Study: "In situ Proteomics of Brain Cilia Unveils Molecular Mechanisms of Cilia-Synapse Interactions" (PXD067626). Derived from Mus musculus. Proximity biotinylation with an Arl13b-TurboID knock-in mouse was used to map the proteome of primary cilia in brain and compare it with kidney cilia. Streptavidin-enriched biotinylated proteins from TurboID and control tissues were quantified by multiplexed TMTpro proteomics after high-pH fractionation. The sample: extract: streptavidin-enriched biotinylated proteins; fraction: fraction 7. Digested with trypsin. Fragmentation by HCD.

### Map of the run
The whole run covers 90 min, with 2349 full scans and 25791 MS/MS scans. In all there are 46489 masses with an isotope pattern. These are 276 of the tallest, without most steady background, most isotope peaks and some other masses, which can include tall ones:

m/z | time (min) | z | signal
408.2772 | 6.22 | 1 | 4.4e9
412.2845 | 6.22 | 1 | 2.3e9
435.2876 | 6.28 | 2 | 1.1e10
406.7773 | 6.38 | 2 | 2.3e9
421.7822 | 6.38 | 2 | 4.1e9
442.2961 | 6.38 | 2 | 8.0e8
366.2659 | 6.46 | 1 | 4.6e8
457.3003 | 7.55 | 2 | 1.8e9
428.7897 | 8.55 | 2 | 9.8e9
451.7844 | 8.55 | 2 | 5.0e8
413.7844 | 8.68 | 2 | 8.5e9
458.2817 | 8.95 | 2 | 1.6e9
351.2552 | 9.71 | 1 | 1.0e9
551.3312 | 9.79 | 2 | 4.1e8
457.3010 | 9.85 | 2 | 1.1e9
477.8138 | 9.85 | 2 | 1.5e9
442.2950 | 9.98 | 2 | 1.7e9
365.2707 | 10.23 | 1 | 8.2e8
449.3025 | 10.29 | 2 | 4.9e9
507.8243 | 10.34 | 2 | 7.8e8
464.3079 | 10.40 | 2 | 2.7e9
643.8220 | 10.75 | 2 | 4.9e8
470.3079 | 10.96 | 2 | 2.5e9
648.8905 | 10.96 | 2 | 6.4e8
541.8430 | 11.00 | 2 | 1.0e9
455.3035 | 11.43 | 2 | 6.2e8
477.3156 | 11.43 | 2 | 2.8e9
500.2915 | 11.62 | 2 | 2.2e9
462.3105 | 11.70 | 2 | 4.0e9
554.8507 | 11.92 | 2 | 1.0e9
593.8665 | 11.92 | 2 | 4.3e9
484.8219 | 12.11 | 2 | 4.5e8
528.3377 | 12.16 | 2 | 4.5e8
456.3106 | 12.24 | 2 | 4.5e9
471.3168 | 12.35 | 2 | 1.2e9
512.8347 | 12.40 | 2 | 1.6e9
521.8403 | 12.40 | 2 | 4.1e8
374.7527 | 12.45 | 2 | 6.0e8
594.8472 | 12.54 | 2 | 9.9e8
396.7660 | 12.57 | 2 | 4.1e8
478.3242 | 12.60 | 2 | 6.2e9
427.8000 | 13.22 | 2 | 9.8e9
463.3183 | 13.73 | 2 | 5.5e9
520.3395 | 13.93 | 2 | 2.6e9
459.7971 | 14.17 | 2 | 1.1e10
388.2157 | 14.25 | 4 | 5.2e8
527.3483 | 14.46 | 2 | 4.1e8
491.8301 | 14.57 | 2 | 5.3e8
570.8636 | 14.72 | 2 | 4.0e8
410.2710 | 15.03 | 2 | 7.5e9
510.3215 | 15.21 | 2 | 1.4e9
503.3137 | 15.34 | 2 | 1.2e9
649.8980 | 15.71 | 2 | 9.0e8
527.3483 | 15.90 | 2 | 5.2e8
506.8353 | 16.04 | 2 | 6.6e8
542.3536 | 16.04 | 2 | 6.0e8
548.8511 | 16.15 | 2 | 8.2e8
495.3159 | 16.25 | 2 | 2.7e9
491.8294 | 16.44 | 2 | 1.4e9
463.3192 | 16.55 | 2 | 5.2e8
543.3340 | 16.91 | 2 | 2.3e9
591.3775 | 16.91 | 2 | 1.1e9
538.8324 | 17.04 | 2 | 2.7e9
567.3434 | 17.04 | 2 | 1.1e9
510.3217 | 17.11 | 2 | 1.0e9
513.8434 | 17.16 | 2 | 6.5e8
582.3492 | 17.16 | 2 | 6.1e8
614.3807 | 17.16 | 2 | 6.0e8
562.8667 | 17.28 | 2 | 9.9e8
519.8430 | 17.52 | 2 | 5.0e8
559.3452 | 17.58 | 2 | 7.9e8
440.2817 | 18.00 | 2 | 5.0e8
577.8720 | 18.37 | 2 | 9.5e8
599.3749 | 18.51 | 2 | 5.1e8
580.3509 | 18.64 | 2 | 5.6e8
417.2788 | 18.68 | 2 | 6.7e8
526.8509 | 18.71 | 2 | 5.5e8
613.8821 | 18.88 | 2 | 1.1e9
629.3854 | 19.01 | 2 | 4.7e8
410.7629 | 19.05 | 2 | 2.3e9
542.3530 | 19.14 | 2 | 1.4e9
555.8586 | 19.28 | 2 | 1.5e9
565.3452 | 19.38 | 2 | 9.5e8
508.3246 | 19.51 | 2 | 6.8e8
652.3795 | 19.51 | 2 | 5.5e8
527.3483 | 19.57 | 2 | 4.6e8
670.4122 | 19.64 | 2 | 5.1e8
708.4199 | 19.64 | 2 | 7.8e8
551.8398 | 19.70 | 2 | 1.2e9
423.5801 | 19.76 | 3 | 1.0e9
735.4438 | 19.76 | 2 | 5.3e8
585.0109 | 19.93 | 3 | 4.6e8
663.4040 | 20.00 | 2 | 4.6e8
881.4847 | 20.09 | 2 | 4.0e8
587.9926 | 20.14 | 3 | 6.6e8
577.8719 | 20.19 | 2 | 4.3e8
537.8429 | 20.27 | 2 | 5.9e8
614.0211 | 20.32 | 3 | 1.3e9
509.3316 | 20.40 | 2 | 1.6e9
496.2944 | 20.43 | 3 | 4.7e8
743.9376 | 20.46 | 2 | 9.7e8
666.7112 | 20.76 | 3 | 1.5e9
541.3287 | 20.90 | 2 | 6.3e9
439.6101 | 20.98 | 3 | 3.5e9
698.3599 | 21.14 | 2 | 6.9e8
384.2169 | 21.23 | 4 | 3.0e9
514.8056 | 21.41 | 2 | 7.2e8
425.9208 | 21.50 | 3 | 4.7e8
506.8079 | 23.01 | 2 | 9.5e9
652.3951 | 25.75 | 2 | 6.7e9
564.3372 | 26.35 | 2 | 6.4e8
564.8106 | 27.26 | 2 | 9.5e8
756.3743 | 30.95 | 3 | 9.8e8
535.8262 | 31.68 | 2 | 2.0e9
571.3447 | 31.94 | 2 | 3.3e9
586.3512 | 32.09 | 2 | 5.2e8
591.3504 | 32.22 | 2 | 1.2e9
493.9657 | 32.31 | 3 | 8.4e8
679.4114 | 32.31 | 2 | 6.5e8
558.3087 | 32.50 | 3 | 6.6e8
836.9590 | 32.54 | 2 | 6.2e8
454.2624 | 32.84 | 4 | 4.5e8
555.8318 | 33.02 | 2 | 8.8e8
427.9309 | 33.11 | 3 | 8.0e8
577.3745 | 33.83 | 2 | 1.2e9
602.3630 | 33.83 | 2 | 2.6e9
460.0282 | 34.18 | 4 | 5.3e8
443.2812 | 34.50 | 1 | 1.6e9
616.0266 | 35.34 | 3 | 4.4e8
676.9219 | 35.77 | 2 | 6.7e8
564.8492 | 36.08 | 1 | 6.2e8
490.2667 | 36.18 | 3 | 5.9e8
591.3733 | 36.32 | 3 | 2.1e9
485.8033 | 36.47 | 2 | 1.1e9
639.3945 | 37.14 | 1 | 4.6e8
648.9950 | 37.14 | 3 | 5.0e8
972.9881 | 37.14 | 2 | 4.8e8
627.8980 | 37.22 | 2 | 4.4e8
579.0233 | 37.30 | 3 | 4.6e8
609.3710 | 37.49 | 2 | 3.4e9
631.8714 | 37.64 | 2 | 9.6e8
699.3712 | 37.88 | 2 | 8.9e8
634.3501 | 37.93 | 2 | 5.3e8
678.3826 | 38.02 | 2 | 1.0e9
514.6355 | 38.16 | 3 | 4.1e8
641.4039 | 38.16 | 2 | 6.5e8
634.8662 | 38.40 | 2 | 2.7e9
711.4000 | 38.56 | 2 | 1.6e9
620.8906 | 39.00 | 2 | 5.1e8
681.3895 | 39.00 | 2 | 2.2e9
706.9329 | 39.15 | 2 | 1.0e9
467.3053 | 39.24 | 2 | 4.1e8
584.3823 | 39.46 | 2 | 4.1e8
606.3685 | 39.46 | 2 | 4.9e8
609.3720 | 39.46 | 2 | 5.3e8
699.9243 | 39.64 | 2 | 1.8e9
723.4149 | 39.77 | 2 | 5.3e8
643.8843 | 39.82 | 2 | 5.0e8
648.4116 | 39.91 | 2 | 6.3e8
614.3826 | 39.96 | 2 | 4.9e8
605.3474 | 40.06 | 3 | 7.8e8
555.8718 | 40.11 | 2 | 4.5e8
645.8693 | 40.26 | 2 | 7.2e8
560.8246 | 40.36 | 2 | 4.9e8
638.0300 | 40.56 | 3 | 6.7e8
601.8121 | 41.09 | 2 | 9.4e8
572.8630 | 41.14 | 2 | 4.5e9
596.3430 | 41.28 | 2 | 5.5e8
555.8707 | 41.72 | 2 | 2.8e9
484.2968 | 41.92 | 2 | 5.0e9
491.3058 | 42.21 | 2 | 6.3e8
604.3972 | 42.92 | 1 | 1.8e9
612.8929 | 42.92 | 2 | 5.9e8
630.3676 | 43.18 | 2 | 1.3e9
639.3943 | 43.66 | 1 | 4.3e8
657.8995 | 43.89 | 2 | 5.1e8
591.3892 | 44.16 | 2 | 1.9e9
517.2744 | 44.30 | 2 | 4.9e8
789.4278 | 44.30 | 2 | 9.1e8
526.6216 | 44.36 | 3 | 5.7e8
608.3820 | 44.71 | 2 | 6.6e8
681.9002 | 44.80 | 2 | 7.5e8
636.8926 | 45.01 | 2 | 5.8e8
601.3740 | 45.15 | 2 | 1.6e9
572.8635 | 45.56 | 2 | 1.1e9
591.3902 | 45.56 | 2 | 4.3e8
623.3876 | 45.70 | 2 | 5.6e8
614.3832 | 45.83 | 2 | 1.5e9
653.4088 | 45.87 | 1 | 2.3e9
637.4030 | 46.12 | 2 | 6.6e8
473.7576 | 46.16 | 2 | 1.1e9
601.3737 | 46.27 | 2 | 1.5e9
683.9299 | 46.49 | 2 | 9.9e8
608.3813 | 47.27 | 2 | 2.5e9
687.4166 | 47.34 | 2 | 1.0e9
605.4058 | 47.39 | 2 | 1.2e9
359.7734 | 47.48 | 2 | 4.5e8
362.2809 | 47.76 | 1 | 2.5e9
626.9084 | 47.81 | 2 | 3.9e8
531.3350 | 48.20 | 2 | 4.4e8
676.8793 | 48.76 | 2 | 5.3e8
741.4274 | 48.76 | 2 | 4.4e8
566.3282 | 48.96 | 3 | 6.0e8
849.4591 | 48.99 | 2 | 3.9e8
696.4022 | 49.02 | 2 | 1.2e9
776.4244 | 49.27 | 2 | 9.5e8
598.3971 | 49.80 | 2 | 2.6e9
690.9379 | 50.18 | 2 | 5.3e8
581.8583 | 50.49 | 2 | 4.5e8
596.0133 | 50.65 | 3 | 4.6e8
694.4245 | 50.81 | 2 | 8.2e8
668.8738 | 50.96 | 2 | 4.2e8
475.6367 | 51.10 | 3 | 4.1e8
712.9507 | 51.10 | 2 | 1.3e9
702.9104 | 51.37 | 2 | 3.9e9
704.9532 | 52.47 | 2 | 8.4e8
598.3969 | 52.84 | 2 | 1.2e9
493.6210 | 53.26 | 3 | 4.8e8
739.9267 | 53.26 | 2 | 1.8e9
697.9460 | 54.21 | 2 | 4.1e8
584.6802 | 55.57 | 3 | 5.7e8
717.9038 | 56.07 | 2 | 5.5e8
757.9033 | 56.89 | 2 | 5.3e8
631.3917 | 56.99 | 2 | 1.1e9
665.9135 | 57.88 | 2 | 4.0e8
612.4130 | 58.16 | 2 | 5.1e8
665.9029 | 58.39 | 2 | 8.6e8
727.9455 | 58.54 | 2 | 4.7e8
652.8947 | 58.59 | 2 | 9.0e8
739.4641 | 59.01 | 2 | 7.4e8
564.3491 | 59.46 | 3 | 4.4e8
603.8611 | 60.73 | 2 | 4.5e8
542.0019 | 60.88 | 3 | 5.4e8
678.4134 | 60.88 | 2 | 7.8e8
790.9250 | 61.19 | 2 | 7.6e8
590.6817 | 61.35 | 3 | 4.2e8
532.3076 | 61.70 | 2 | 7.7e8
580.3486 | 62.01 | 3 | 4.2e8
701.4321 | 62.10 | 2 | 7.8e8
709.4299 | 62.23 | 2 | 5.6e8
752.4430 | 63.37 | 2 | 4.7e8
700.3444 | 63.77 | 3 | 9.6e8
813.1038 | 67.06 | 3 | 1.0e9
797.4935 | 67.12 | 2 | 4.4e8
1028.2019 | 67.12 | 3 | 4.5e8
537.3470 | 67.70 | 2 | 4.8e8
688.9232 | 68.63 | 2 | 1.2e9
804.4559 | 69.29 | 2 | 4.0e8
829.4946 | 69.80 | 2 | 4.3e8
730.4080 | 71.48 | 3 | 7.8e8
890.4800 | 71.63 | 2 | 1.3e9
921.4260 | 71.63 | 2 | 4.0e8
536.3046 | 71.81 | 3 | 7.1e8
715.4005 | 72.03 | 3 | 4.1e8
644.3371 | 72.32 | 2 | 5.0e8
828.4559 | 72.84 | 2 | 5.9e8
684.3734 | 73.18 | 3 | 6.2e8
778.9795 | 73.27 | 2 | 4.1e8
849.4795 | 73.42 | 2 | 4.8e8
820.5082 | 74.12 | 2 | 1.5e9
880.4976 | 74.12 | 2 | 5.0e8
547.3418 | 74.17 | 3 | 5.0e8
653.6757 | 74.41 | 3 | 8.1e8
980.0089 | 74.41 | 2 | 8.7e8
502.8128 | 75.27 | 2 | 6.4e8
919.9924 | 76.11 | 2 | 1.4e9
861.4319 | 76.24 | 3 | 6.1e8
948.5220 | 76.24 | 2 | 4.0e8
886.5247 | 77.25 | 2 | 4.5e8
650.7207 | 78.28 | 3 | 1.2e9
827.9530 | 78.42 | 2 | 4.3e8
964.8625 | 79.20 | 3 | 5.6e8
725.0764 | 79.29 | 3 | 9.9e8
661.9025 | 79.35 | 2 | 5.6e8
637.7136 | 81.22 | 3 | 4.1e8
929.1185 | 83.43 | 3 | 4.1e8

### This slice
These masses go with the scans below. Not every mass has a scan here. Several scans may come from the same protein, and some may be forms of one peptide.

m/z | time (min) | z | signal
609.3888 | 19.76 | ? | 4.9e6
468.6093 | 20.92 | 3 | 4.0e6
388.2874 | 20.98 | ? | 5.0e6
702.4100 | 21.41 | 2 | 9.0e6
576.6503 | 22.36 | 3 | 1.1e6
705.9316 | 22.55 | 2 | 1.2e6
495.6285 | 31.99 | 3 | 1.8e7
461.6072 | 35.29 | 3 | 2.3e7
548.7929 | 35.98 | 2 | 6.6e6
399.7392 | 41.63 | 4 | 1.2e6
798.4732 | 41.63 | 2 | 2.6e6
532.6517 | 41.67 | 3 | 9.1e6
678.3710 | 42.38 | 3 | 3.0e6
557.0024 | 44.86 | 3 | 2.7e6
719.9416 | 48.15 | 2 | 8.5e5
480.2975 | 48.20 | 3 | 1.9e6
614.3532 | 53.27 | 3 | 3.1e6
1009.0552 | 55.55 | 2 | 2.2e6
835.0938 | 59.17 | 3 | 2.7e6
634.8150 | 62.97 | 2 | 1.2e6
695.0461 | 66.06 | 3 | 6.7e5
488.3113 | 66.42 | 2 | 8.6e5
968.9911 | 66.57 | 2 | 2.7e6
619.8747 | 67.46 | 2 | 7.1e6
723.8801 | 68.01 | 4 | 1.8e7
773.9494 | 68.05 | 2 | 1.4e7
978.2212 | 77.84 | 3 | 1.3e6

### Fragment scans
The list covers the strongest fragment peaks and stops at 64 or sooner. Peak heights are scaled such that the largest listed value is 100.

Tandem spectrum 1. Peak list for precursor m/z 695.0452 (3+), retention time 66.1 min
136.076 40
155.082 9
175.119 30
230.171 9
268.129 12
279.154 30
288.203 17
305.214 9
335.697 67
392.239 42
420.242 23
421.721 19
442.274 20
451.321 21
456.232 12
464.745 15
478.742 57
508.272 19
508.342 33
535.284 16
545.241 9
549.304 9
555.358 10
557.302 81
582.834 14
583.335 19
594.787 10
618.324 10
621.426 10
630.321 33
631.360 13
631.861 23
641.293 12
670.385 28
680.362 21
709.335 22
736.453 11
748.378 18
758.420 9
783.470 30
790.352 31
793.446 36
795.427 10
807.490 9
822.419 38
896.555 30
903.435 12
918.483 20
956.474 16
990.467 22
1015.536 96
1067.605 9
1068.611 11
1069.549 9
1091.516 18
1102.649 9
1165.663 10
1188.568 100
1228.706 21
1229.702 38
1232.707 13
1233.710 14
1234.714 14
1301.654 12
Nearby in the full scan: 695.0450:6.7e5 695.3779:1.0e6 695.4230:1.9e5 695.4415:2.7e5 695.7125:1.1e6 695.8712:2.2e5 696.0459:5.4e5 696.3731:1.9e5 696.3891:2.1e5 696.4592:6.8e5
Annotation:
  451.321 y1
  508.342 y2
  621.426 y3
  736.453 y4
  807.490 y5
  1067.605 y7
  582.834 y8^2+
  631.360 y9^2+
  549.304 b2
  709.335 b3
  822.419 b4
  758.420 b4-64
  136.076 immonium Y
  305.214 tag ion
  583.335 y8^2+ isotope
  1068.611 y7 isotope
Proposed peptide: [+304.2071]-PM[+15.9949]C[+57.0215]IPPPYADLGK[+304.2071], probable, 95%

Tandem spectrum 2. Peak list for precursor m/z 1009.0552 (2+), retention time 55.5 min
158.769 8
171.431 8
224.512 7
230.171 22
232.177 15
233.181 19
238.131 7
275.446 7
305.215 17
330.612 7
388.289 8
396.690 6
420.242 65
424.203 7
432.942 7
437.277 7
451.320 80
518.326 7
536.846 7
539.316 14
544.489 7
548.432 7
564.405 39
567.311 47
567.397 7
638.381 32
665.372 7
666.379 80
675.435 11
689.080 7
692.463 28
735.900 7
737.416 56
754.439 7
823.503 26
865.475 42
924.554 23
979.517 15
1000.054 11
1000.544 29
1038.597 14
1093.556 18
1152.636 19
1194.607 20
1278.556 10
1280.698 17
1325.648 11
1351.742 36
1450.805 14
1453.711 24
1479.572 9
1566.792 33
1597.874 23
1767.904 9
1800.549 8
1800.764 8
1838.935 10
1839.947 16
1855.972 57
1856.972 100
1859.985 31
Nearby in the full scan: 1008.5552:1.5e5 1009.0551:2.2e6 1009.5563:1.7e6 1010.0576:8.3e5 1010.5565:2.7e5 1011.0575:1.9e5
Annotation:
  451.320 y1
  564.405 y2
  692.463 y3
  823.503 y4
  924.554 y5
  1038.597 y6
  1152.636 y7
  1280.698 y8
  1351.742 y9
  1450.805 y10
  1597.874 y11
  420.242 b1
  567.311 b2
  666.379 b3
  737.416 b4
  865.475 b5
  979.517 b6
  1093.556 b7
  1194.607 b8
  1325.648 b9
  1453.711 b10
  1566.792 b11
  675.435 y3-17
  539.316 a2
  638.381 a3
  1000.054 precursor-18^2+
  1000.544 precursor-17^2+
  305.215 tag ion
Proposed peptide: [+304.2071]-DFVAQNNTMQIK[+304.2071], secure, 99%

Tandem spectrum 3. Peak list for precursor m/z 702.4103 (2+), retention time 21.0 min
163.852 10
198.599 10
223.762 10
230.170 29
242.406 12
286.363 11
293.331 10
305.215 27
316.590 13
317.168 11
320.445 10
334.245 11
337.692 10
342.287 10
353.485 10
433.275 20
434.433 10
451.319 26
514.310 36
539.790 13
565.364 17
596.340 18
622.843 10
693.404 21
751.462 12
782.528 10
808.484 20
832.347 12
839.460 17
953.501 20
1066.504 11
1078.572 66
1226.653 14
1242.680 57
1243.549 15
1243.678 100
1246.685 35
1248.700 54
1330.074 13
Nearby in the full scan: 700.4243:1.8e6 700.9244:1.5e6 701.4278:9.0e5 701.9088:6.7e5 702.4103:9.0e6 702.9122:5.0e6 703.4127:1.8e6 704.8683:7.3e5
Annotation:
  451.319 y1
  565.364 y2
  751.462 y4
  808.484 y5
  433.275 b2
  596.340 b3
  839.460 b6
  953.501 b7
  334.245 a1
  693.404 precursor-18^2+
  305.215 tag ion
Proposed peptide: [+304.2071]-GAYGSVNK[+304.2071], probable, 95%

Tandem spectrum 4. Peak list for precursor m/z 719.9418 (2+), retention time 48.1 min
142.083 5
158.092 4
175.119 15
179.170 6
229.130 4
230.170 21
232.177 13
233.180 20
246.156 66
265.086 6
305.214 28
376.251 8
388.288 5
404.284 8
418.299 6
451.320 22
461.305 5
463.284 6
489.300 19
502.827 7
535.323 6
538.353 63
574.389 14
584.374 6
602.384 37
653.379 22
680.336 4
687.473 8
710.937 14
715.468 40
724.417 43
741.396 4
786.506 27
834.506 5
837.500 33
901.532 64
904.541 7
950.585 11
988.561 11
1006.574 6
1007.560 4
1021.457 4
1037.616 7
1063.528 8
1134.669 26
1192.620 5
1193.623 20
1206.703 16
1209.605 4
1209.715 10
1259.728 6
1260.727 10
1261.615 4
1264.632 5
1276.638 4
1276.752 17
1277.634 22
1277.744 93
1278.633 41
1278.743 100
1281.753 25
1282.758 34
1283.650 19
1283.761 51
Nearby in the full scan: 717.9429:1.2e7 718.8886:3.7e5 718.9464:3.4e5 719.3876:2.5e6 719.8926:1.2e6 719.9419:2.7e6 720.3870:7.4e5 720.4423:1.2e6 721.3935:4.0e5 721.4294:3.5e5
Annotation:
  451.320 y1
  538.353 y2
  653.379 y3
  724.417 y4
  837.500 y5
  950.585 y6
  1037.616 y7
  489.300 b2
  602.384 b3
  715.468 b4
  786.506 b5
  901.532 b6
  988.561 b7
  584.374 b3-18
  461.305 a2
  574.389 a3
  687.473 a4
  710.937 precursor-18^2+
  305.214 tag ion
Proposed peptide: [+304.2071]-PSLLADSK[+304.2071], secure, 99%

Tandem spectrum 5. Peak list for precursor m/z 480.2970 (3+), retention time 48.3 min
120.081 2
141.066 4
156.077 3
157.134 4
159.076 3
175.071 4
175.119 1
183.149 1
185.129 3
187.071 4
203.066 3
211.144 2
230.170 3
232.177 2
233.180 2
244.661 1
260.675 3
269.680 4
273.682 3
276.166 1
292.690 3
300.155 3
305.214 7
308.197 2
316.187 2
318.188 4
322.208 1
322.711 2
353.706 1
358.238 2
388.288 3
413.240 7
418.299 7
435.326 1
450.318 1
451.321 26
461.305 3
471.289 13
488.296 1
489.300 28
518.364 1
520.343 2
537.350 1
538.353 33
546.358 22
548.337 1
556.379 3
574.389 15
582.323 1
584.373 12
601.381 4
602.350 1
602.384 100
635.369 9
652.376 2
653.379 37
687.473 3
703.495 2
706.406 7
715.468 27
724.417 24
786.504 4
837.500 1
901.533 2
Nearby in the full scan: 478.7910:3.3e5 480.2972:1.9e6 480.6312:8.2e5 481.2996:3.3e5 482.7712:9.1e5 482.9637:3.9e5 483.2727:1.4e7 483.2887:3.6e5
Same neutral mass as scan 4, in a different charge state and at about the same time. The peaks in common include that scan's b4, b5, b6, y1, y2, y3, y4 and y5.
Annotation:
  451.321 y1
  538.353 y2
  269.680 y2^2+
  653.379 y3
  724.417 y4
  837.500 y5
  489.300 b2
  602.384 b3
  715.468 b4
  786.504 b5
  901.533 b6
  520.343 y2-18
  260.675 y2-18^2+
  635.369 y3-18
  318.188 y3-18^2+
  706.406 y4-18
  353.706 y4-18^2+
  471.289 b2-18
  584.373 b3-18
  461.305 a2
  574.389 a3
  687.473 a4
  157.134 int. LA-28
  159.076 int. AD-28
  175.071 int. DS-28
  185.129 int. LA
  187.071 int. AD
  203.066 int. DS
  300.155 int. LAD
  413.240 int. LLAD
  305.214 tag ion
Proposed peptide: [+304.2071]-PSLLADSK[+304.2071], secure, 99%

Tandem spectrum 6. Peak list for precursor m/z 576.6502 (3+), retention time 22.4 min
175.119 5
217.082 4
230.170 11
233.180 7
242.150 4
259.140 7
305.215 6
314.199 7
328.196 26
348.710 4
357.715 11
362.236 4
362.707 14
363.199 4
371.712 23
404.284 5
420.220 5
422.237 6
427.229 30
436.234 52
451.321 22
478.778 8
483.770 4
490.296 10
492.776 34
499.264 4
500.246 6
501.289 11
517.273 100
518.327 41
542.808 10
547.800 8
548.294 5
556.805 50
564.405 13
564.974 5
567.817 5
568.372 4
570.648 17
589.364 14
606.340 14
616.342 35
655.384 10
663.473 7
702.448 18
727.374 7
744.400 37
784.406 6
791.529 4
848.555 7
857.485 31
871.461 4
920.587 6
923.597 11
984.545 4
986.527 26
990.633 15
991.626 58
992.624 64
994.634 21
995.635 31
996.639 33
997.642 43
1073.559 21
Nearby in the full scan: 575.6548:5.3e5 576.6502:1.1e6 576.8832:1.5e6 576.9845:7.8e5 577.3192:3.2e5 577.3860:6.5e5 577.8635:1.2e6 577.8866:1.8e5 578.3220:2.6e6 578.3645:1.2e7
Annotation:
  175.119 y1
  420.220 y4
  517.273 y5
  259.140 y5^2+
  616.342 y6
  744.400 y7
  857.485 y8
  986.527 y9
  1073.559 y10
  404.284 b1
  518.327 b2
  655.384 b3
  328.196 b3^2+
  371.712 b4^2+
  871.461 b5
  436.234 b5^2+
  984.545 b6
  492.776 b6^2+
  556.805 b7^2+
  606.340 b8^2+
  499.264 y5-18
  500.246 y5-17
  727.374 y7-17
  362.707 b4-18^2+
  363.199 b4-17^2+
  427.229 b5-18^2+
  483.770 b6-18^2+
  547.800 b7-18^2+
  548.294 b7-17^2+
  570.648 precursor-18^3+
  217.082 int. SE
  242.150 int. LQ
  305.215 tag ion
Proposed peptide: [+304.2071]-VNHSELQVPTSGR, secure, 99%

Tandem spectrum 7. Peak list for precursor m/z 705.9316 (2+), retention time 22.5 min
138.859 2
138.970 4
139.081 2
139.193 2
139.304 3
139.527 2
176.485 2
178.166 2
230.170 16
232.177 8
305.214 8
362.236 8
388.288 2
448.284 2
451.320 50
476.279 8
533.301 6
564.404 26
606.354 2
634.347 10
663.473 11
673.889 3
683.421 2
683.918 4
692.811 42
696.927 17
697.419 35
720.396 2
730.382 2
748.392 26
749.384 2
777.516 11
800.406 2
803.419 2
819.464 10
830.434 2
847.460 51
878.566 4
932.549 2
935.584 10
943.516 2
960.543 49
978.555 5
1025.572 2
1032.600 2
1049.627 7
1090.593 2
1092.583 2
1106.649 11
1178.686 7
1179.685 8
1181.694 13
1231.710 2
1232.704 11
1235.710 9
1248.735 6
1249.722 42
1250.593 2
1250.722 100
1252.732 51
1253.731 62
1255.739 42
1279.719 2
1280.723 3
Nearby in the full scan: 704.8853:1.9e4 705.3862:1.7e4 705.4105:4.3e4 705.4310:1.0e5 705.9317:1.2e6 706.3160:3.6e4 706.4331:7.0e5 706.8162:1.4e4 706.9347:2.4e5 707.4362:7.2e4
Annotation:
  451.320 y1
  564.404 y2
  663.473 y3
  777.516 y4
  878.566 y5
  935.584 y6
  1049.627 y7
  362.236 b1
  476.279 b2
  533.301 b3
  634.347 b4
  748.392 b5
  847.460 b6
  960.543 b7
  1032.600 y7-17
  730.382 b5-18
  830.434 b6-17
  943.516 b7-17
  448.284 a2
  606.354 a4
  720.396 a5
  819.464 a6
  932.549 a7
  696.927 precursor-18^2+
  697.419 precursor-17^2+
  305.214 tag ion
Proposed peptide: [+304.2071]-GNGTNVIK[+304.2071], secure, 99%

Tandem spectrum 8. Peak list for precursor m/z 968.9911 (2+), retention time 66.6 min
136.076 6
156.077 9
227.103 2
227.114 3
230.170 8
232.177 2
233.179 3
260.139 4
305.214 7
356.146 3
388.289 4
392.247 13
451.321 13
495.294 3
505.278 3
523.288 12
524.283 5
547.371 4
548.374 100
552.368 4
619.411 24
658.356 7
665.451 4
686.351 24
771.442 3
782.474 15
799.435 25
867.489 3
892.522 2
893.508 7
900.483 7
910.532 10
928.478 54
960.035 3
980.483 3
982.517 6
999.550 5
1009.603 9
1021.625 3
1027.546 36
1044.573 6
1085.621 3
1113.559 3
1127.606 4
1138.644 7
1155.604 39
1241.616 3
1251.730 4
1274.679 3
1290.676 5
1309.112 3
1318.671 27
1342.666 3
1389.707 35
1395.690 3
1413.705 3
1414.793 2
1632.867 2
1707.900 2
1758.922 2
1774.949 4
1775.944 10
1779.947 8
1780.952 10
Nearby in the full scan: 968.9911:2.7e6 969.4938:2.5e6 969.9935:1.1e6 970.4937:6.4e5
Annotation:
  156.077 y1
  227.114 y2
  524.283 y5
  867.489 b5
  982.517 b6
  1113.559 b7
  1241.616 b8
  1342.666 b9
  1413.705 b10
  1395.690 b10-18
  305.214 tag ion
Proposed peptide: [+304.2071]-FSSLQDMQTAPSLAH, probable, 90%

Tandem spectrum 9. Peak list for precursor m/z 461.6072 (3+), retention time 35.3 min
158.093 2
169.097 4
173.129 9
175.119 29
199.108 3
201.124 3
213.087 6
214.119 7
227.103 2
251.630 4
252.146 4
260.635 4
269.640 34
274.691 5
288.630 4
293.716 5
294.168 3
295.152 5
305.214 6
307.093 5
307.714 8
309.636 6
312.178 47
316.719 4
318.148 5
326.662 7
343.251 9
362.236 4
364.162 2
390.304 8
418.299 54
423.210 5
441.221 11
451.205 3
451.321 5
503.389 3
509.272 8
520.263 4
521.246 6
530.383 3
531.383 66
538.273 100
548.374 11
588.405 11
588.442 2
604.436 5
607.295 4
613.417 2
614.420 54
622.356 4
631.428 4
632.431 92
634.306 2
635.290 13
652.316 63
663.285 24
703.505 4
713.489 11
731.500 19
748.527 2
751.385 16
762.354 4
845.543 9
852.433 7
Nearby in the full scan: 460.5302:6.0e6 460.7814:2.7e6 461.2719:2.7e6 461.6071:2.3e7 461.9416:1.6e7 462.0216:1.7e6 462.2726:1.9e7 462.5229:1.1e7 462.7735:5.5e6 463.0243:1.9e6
Annotation:
  175.119 y1
  312.178 y2
  441.221 y3
  538.273 y4
  269.640 y4^2+
  652.316 y5
  326.662 y5^2+
  751.385 y6
  852.433 y7
  418.299 b1
  531.383 b2
  632.431 b3
  731.500 b4
  845.543 b5
  158.093 y1-17
  294.168 y2-18
  295.152 y2-17
  423.210 y3-18
  520.263 y4-18
  521.246 y4-17
  260.635 y4-18^2+
  634.306 y5-18
  635.290 y5-17
  318.148 y5-17^2+
  614.420 b3-18
  713.489 b4-18
  390.304 a1
  503.389 a2
  604.436 a3
  703.505 a4
  173.129 int. TV-28
  199.108 int. PE-28
  201.124 int. TV
  214.119 int. VN
  227.103 int. PE
  364.162 int. PEH
  305.214 tag ion
Proposed peptide: [+304.2071]-LLTVNPEHR, secure, 99%

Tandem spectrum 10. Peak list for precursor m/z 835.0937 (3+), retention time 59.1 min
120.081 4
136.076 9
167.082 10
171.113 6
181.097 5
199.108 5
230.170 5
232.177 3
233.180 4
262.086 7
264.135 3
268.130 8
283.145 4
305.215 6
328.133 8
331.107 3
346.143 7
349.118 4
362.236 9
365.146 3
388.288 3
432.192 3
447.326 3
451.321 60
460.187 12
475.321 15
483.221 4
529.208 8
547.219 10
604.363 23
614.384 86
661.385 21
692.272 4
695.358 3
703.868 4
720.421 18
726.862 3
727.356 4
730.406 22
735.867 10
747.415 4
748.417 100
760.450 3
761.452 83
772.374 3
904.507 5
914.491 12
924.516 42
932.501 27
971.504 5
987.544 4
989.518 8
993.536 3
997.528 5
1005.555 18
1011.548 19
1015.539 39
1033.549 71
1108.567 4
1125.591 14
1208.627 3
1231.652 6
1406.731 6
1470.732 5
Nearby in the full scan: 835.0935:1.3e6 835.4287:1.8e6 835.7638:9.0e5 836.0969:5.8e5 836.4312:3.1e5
Annotation:
  451.321 y1
  614.384 y2
  761.452 y3
  924.516 y4
  1011.548 y5
  1125.591 y6
  1470.732 y9
  735.867 y9^2+
  362.236 b1
  475.321 b2
  604.363 b3
  661.385 b4
  748.417 b5
  932.501 b7
  1033.549 b8
  1231.652 b10
  993.536 y5-18
  1108.567 y6-17
  1208.627 y7-64
  1406.731 y9-64
  703.868 y9-64^2+
  726.862 y9-18^2+
  727.356 y9-17^2+
  730.406 b5-18
  914.491 b7-18
  1015.539 b8-18
  447.326 a2
  720.421 a5
  904.507 a7
  1005.555 a8
  171.113 int. TP-28
  181.097 int. TP-18
  199.108 int. TP
  262.086 int. M[+15.9949]N
  328.133 int. PTM[+15.9949]-18
  331.107 int. M[+15.9949]NS-18
  346.143 int. PTM[+15.9949]
  349.118 int. M[+15.9949]NS
  365.146 int. NSY
  460.187 int. PTM[+15.9949]N
  547.219 int. PTM[+15.9949]NS
  120.081 immonium F
  136.076 immonium Y
  305.215 tag ion
Proposed peptide: [+304.2071]-GLEGSPSTPTM[+15.9949]NSYFYK[+304.2071], secure, 99%

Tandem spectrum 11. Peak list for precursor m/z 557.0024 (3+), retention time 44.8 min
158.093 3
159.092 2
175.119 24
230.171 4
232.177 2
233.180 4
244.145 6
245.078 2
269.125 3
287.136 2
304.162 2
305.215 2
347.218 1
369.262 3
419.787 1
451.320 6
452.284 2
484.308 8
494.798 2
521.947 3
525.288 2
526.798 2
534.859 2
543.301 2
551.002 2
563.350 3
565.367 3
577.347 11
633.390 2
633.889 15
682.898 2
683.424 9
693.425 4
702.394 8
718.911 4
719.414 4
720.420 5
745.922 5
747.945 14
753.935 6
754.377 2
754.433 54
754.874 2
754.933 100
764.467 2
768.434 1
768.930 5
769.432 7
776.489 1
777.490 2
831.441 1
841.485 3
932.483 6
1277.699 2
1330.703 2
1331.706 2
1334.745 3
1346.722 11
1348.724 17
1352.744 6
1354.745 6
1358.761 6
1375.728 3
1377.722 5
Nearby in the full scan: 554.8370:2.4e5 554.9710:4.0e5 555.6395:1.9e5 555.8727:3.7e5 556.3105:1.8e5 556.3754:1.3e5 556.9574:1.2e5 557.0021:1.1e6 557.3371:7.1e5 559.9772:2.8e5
Annotation:
  175.119 y1
  304.162 y2
  702.394 y5
  831.441 y6
  932.483 y7
  369.262 b1^2+
  419.787 b2^2+
  484.308 b3^2+
  577.347 b4^2+
  633.889 b5^2+
  683.424 b6^2+
  747.945 b7^2+
  158.093 y1-17
  287.136 y2-17
  551.002 precursor-18^3+
  159.092 immonium W
  305.215 tag ion
Proposed peptide: [+304.2071]-K[+304.2071]TEWLVER, secure, 99%

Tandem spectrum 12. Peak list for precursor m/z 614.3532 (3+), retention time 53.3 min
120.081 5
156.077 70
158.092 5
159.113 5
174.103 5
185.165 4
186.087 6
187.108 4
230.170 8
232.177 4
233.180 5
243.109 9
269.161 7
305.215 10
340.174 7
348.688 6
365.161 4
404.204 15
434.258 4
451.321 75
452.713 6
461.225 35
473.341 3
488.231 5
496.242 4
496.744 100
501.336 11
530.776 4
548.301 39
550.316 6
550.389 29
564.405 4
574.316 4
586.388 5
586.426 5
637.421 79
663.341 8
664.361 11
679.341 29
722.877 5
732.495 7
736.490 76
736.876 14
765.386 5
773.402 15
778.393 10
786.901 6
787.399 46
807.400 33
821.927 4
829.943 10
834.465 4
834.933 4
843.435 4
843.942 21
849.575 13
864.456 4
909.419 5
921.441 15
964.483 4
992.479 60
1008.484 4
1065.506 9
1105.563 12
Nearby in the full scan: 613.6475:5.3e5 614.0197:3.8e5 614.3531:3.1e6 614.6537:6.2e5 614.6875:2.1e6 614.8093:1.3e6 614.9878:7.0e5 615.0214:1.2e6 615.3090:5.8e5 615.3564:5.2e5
Annotation:
  451.321 y1
  550.389 y2
  637.421 y3
  736.490 y4
  849.575 y5
  434.258 b1
  548.301 b2
  679.341 b3
  807.400 b4
  921.441 b5
  992.479 b6
  1105.563 b7
  964.483 a6
  158.092 int. NA-28
  159.113 int. VS-28
  186.087 int. NA
  187.108 int. VS
  243.109 int. QN
  305.215 tag ion
Proposed peptide: [+304.2071]-ENMQNAIVSVK[+304.2071], secure, 99%

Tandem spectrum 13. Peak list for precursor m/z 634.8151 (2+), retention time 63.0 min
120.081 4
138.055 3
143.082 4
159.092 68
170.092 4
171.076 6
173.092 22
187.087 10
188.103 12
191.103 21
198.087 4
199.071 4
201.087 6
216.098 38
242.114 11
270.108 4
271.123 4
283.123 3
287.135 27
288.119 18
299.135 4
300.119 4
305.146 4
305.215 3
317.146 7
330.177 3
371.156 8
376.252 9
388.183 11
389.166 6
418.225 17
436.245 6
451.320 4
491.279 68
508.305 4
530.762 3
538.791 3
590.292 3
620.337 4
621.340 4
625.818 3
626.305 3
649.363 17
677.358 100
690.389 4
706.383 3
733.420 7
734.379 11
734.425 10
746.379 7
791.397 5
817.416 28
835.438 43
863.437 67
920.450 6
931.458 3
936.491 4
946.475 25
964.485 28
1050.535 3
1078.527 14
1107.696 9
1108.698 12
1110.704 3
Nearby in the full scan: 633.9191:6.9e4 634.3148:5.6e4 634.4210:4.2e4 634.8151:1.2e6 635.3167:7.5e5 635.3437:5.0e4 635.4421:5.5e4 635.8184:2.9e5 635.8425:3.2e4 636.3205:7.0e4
Annotation:
  191.103 y2
  305.146 y3
  376.252 b1
  491.279 b2
  677.358 b3
  863.437 b4
  964.485 b5
  1078.527 b6
  173.092 y2-18
  287.135 y3-18
  288.119 y3-17
  388.183 y4-18
  389.166 y4-17
  946.475 b5-18
  649.363 a3
  835.438 a4
  936.491 a5
  1050.535 a6
  626.305 precursor-17^2+
  188.103 int. TN-28
  198.087 int. TN-18
  216.098 int. TN
  299.135 int. TNT-18
  317.146 int. TNT
  159.092 immonium W
  305.215 tag ion
Proposed peptide: [+304.2071]-ADWWTNTA, secure, 99%

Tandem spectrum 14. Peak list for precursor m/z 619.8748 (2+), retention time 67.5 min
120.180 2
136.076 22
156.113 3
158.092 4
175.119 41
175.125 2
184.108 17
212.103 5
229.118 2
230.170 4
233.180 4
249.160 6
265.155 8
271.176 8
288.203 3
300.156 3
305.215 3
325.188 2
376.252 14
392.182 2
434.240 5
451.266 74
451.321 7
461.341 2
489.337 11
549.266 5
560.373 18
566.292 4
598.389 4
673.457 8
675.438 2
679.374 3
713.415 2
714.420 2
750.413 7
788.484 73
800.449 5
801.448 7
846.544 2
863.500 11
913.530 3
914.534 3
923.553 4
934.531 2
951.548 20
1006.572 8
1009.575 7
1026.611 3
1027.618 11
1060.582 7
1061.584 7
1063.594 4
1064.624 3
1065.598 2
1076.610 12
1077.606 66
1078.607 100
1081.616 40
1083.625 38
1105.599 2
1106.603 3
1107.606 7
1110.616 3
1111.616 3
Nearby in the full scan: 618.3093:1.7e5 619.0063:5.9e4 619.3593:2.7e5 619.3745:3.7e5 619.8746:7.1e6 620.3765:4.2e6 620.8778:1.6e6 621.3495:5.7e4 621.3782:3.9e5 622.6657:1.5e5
Annotation:
  175.119 y1
  288.203 y2
  451.266 y3
  566.292 y4
  679.374 y5
  750.413 y6
  863.500 y7
  376.252 b1
  489.337 b2
  560.373 b3
  673.457 b4
  788.484 b5
  951.548 b6
  1064.624 b7
  158.092 y1-17
  271.176 y2-17
  434.240 y3-17
  549.266 y4-17
  461.341 a2
  923.553 a6
  229.118 int. LD
  300.156 int. ALD
  392.182 int. LDY
  136.076 immonium Y
  305.215 tag ion
Proposed peptide: [+304.2071]-ALALDYLR, secure, 99%

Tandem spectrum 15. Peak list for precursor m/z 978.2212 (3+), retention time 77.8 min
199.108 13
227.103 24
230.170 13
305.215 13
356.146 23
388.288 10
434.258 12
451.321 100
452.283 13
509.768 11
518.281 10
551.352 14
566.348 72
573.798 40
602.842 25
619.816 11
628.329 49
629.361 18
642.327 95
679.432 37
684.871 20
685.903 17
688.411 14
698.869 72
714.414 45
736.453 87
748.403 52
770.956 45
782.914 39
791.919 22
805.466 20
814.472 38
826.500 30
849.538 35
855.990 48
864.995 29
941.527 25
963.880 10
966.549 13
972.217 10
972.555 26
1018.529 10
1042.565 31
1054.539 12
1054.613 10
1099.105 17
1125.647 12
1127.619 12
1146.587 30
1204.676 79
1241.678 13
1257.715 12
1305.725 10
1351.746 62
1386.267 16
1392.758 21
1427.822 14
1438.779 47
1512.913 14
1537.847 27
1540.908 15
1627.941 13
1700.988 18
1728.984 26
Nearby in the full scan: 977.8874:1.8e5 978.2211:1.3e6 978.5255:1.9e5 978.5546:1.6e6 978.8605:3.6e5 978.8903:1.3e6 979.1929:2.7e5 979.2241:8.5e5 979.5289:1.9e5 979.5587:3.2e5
Annotation:
  451.321 y1
  566.348 y2
  679.432 y3
  736.453 y4
  849.538 y5
  1204.676 y8
  602.842 y8^2+
  1305.725 y9
  1392.758 y10
  434.258 b1
  1257.715 b8
  629.361 b8^2+
  685.903 b9^2+
  1427.822 b10
  714.414 b10^2+
  1540.908 b11
  770.956 b11^2+
  1627.941 b12
  814.472 b12^2+
  1728.984 b13
  864.995 b13^2+
  1042.565 b16^2+
  1099.105 b17^2+
  1127.619 b18^2+
  1241.678 b20^2+
  805.466 b12-18^2+
  855.990 b13-18^2+
  1512.913 a11
  1700.988 a13
  972.217 precursor-18^3+
  972.555 precursor-17^3+
  199.108 int. PT
  227.103 int. PE
  356.146 int. PEE
  305.215 tag ion
Proposed peptide: [+304.2071]-ELRPTLNELGISTPEELGLDK[+304.2071], secure, 99%

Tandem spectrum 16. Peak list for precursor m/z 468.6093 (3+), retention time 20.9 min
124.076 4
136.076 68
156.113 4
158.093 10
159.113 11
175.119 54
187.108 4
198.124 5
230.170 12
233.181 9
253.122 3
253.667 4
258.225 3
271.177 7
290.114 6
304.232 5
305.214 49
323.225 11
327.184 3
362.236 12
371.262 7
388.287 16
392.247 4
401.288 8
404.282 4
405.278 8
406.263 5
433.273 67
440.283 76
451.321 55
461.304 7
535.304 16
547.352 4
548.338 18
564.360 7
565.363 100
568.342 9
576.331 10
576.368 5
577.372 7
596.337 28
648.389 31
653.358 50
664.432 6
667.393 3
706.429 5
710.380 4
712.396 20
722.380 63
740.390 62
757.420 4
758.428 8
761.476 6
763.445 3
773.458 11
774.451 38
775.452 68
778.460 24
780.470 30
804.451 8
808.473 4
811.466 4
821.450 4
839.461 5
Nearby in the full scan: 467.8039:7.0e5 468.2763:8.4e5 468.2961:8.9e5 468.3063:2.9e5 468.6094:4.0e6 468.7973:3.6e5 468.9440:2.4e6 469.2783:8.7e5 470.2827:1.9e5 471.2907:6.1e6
The same neutral mass as scan 3, at another charge and at about the same time. The peaks in common include that scan's b2, b3, b6, y1 and y2.
Annotation:
  451.321 y1
  565.363 y2
  664.432 y3
  362.236 b1
  433.273 b2
  596.337 b3
  653.358 b4
  740.390 b5
  839.461 b6
  547.352 y2-18
  548.338 y2-17
  722.380 b5-18
  821.450 b6-18
  405.278 a2
  568.342 a3
  712.396 a5
  811.466 a6
  159.113 int. SV-28
  187.108 int. SV
  136.076 immonium Y
  305.214 tag ion
Proposed peptide: [+304.2071]-GAYGSVNK[+304.2071], secure, 99%

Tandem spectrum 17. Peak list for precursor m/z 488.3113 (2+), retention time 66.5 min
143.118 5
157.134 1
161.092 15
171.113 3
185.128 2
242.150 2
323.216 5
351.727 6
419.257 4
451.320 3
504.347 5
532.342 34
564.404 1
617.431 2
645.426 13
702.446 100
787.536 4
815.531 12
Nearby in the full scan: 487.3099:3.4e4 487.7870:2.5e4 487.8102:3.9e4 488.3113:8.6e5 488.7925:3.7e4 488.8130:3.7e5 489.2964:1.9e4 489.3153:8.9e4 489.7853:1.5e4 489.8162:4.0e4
Annotation:
  161.092 y2
  419.257 b2
  532.342 b3
  645.426 b4
  702.446 b5
  815.531 b6
  504.347 a3
  617.431 a4
  787.536 a6
  143.118 int. GL-28
  157.134 int. LA-28
  171.113 int. GL
  185.128 int. LA
  242.150 int. GLA
Proposed peptide: [+304.2071]-GGLIGLAA, secure, 99%

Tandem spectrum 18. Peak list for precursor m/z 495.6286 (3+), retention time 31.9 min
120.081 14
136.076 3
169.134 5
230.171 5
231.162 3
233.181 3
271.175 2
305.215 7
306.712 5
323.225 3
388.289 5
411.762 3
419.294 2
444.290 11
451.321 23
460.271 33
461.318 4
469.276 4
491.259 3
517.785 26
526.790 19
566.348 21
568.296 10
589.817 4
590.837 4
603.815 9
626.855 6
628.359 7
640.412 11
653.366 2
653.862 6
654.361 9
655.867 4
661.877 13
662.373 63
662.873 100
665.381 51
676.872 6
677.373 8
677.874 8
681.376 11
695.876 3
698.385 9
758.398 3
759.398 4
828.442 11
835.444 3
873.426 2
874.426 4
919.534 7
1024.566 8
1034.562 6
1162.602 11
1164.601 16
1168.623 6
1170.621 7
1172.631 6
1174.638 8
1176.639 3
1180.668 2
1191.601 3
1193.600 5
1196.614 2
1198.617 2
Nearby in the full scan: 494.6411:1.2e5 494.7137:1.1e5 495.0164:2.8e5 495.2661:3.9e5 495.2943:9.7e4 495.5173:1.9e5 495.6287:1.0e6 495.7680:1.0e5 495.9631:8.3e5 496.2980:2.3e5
Annotation:
  451.321 y1
  566.348 y2
  681.376 y3
  828.442 y4
  1024.566 y6
  461.318 b1
  231.162 b1^2+
  919.534 b5
  460.271 b5^2+
  1034.562 b6
  517.785 b6^2+
  271.175 b2-17^2+
  640.412 b3-17
  120.081 immonium F
  305.215 tag ion
Proposed peptide: [+304.2071]-RPVFDDK[+304.2071], secure, 98%

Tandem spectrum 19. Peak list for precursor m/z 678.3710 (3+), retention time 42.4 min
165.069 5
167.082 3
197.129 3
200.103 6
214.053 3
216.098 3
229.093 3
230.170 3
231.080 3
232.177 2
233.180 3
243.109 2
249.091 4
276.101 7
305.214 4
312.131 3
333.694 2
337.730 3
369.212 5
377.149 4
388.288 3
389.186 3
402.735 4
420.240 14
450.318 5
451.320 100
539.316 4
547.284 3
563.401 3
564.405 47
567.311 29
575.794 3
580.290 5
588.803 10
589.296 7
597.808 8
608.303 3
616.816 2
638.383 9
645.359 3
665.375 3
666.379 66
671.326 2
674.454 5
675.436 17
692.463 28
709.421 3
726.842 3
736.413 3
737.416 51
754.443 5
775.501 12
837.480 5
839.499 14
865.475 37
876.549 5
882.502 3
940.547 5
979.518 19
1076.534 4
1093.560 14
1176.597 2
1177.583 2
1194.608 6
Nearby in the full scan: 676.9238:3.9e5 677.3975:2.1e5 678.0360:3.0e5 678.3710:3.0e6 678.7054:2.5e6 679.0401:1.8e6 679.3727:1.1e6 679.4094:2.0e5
Compared with scan 2, the neutral mass is about 16.00 Da heavier. Recurring here: that scan's b4, b5, b6, b7, b8, y1, y2 and y3. Shifted by that mass: that scan's y4 to 839.499, y5 to 940.547.
Annotation:
  451.320 y1
  564.405 y2
  692.463 y3
  839.499 y4
  940.547 y5
  420.240 b1
  567.311 b2
  666.379 b3
  737.416 b4
  865.475 b5
  979.518 b6
  1093.560 b7
  1194.608 b8
  674.454 y3-18
  675.436 y3-17
  775.501 y4-64
  876.549 y5-64
  1076.534 b7-17
  1176.597 b8-18
  1177.583 b8-17
  539.316 a2
  638.383 a3
  709.421 a4
  837.480 a5
  200.103 int. AQ
  216.098 int. NT
  229.093 int. NN
  231.080 int. TM[+15.9949]-18
  243.109 int. QN
  249.091 int. TM[+15.9949]
  276.101 int. M[+15.9949]Q
  377.149 int. TM[+15.9949]Q
  389.186 int. M[+15.9949]QI
  305.214 tag ion
Proposed peptide: [+304.2071]-DFVAQNNTM[+15.9949]QIK[+304.2071], secure, 99%

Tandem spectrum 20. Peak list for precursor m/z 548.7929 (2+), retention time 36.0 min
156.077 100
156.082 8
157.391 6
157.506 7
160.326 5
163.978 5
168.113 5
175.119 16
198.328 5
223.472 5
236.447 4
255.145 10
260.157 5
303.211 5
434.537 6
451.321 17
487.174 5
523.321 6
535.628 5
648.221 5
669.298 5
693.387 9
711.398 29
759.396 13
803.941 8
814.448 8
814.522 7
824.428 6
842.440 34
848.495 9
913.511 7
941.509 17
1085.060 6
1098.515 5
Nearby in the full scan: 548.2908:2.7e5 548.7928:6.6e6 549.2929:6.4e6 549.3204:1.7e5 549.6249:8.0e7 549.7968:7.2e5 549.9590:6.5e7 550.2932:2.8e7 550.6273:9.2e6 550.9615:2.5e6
Annotation:
  156.077 y1
  255.145 y2
  523.321 b2
  711.398 b4
  842.440 b5
  941.509 b6
  693.387 b4-18
  824.428 b5-18
  814.448 a5
  913.511 a6
Proposed peptide: [+304.2071]-FASTMVH, probable, 95%

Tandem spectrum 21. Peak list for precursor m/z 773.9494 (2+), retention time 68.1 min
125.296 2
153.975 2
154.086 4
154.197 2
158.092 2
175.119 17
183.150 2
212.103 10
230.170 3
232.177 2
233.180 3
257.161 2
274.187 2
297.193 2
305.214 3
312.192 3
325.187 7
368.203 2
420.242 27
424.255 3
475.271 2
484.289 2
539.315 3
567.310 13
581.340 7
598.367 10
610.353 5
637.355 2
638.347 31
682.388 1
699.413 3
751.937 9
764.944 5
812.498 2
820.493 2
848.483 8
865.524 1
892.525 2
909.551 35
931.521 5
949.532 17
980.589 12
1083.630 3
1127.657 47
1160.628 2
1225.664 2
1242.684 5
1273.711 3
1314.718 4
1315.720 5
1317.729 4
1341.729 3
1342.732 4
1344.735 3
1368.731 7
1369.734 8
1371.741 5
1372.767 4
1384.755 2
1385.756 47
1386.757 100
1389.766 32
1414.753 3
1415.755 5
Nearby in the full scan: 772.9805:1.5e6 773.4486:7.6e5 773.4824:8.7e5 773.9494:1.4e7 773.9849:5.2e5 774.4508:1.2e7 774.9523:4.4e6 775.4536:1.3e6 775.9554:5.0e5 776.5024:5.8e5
Annotation:
  175.119 y1
  274.187 y2
  598.367 y5
  699.413 y6
  812.498 y7
  909.551 y8
  980.589 y9
  1127.657 y10
  420.242 b1
  567.310 b2
  638.347 b3
  848.483 b5
  949.532 b6
  1160.628 b8
  1273.711 b9
  158.092 y1-17
  257.161 y2-17
  484.289 y4-17
  581.340 y5-17
  682.388 y6-17
  892.525 y8-17
  931.521 b6-18
  539.315 a2
  610.353 a3
  820.493 a5
  764.944 precursor-18^2+
  212.103 int. PN
  312.192 int. PLT
  325.187 int. PNI
  424.255 int. PNIV
  305.214 tag ion
Proposed peptide: [+304.2071]-DFAPLTPNIVR, secure, 99%

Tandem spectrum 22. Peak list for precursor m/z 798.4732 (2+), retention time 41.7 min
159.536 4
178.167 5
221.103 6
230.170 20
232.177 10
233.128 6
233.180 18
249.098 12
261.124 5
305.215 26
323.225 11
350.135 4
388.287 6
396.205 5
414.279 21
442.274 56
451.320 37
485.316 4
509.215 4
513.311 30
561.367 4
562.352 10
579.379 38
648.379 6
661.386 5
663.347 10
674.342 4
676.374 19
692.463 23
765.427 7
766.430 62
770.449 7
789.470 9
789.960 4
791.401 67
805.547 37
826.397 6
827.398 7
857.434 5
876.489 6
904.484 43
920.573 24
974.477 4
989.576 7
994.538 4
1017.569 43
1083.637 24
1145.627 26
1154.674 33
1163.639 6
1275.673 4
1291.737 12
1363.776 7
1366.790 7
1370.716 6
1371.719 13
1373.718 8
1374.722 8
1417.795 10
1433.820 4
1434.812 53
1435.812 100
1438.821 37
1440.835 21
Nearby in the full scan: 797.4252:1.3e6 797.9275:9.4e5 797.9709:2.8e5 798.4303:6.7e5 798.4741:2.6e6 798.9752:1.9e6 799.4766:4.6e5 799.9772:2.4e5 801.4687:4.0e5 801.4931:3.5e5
Annotation:
  451.320 y1
  579.379 y2
  692.463 y3
  805.547 y4
  920.573 y5
  1083.637 y6
  1154.674 y7
  442.274 b1
  513.311 b2
  676.374 b3
  791.401 b4
  396.205 b4^2+
  904.484 b5
  1017.569 b6
  1145.627 b7
  561.367 y2-18
  562.352 y2-17
  414.279 a1
  485.316 a2
  648.379 a3
  876.489 a5
  989.576 a6
  789.470 precursor-18^2+
  789.960 precursor-17^2+
  350.135 int. AYD
  305.215 tag ion
Proposed peptide: [+304.2071]-HAYDLIQK[+304.2071], secure, 99%

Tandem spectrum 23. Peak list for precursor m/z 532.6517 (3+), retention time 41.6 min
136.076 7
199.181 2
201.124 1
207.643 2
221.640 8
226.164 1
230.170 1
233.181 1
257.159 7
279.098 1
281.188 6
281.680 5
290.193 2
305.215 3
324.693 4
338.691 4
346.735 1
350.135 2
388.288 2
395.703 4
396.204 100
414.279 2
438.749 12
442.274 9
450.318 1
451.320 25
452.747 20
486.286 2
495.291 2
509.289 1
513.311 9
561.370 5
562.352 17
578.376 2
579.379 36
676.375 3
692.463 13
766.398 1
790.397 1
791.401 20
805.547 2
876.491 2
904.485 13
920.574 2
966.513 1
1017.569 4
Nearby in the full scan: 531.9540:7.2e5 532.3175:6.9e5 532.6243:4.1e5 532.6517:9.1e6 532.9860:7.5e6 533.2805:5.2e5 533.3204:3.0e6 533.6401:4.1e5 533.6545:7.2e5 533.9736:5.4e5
The same neutral mass as scan 22, at another charge and at about the same time. Recurring here: scan 22's b4^2+, b5, b6, y1, y2, y3, y4 and y5.
Annotation:
  451.320 y1
  226.164 y1^2+
  579.379 y2
  290.193 y2^2+
  692.463 y3
  346.735 y3^2+
  805.547 y4
  920.574 y5
  442.274 b1
  221.640 b1^2+
  513.311 b2
  257.159 b2^2+
  676.375 b3
  338.691 b3^2+
  791.401 b4
  396.204 b4^2+
  904.485 b5
  452.747 b5^2+
  1017.569 b6
  509.289 b6^2+
  561.370 y2-18
  562.352 y2-17
  281.680 y2-17^2+
  414.279 a1
  876.491 a5
  279.098 int. YD
  350.135 int. AYD
  136.076 immonium Y
  305.215 tag ion
Proposed peptide: [+304.2071]-HAYDLIQK[+304.2071], secure, 99%

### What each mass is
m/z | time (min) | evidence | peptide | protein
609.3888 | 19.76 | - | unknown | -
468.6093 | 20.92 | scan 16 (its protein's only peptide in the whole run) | [+304.2071]-GAYGSVNK[+304.2071] | Map2k4 (rests on one peptide)
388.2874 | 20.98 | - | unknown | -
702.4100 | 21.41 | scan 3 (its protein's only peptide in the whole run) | [+304.2071]-GAYGSVNK[+304.2071] | Map2k4 (rests on one peptide)
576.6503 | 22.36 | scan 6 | [+304.2071]-VNHSELQVPTSGR | Vac14
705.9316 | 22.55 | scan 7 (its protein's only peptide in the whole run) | [+304.2071]-GNGTNVIK[+304.2071] | Slc25a24 (rests on one peptide)
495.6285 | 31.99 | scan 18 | [+304.2071]-RPVFDDK[+304.2071] | Stk32c
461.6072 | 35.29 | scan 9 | [+304.2071]-LLTVNPEHR | Stk32c
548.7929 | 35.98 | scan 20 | [+304.2071]-FASTMVH | Vac14
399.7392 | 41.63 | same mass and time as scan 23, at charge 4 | [+304.2071]-HAYDLIQK[+304.2071] | Vac14
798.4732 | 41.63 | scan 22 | [+304.2071]-HAYDLIQK[+304.2071] | Vac14
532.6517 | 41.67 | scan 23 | [+304.2071]-HAYDLIQK[+304.2071] | Vac14
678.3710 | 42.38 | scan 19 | [+304.2071]-DFVAQNNTM[+15.9949]QIK[+304.2071] | Vac14
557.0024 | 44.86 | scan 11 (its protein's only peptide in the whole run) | [+304.2071]-K[+304.2071]TEWLVER | Mipep (rests on one peptide)
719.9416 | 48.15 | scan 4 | [+304.2071]-PSLLADSK[+304.2071] | Prpf8
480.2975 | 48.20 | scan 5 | [+304.2071]-PSLLADSK[+304.2071] | Prpf8
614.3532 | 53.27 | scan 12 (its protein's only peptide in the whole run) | [+304.2071]-ENMQNAIVSVK[+304.2071] | Plcl1 (rests on one peptide)
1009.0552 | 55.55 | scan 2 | [+304.2071]-DFVAQNNTMQIK[+304.2071] | Vac14
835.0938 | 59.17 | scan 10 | [+304.2071]-GLEGSPSTPTM[+15.9949]NSYFYK[+304.2071] | Vac14
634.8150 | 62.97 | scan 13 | [+304.2071]-ADWWTNTA | Prpf8
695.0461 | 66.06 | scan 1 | [+304.2071]-PM[+15.9949]C[+57.0215]IPPPYADLGK[+304.2071] | Vdac2
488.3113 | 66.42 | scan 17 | [+304.2071]-GGLIGLAA | Vac14
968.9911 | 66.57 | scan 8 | [+304.2071]-FSSLQDMQTAPSLAH | Stk32c
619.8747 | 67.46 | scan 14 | [+304.2071]-ALALDYLR | Stk32c
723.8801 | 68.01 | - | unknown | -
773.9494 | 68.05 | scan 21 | [+304.2071]-DFAPLTPNIVR | Vac14
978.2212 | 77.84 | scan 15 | [+304.2071]-ELRPTLNELGISTPEELGLDK[+304.2071] | Cox5a

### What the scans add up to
- Scans 2, 6, 10, 17, 19, 20, 21, 22 and 23: 7 peptides of Protein VAC14 homolog (Vac14, Q80WQ2). These scans cover residues 6-16, 39-50, 71-78, 490-502, 513-529, 581-587 and 644-651 of its 782 residues.
- Scans 4, 5 and 13: 2 peptides of Pre-mRNA-processing-splicing factor 8 (Prpf8, Q99PV0). These scans cover residues 747-754 and 1642-1649 of its 2335 residues.
- Scans 8, 9, 14 and 18: 4 peptides of Serine/threonine-protein kinase 32C (Stk32c, Q8QZV4). These scans cover residues 80-86, 202-209 and 333-356 of its 488 residues.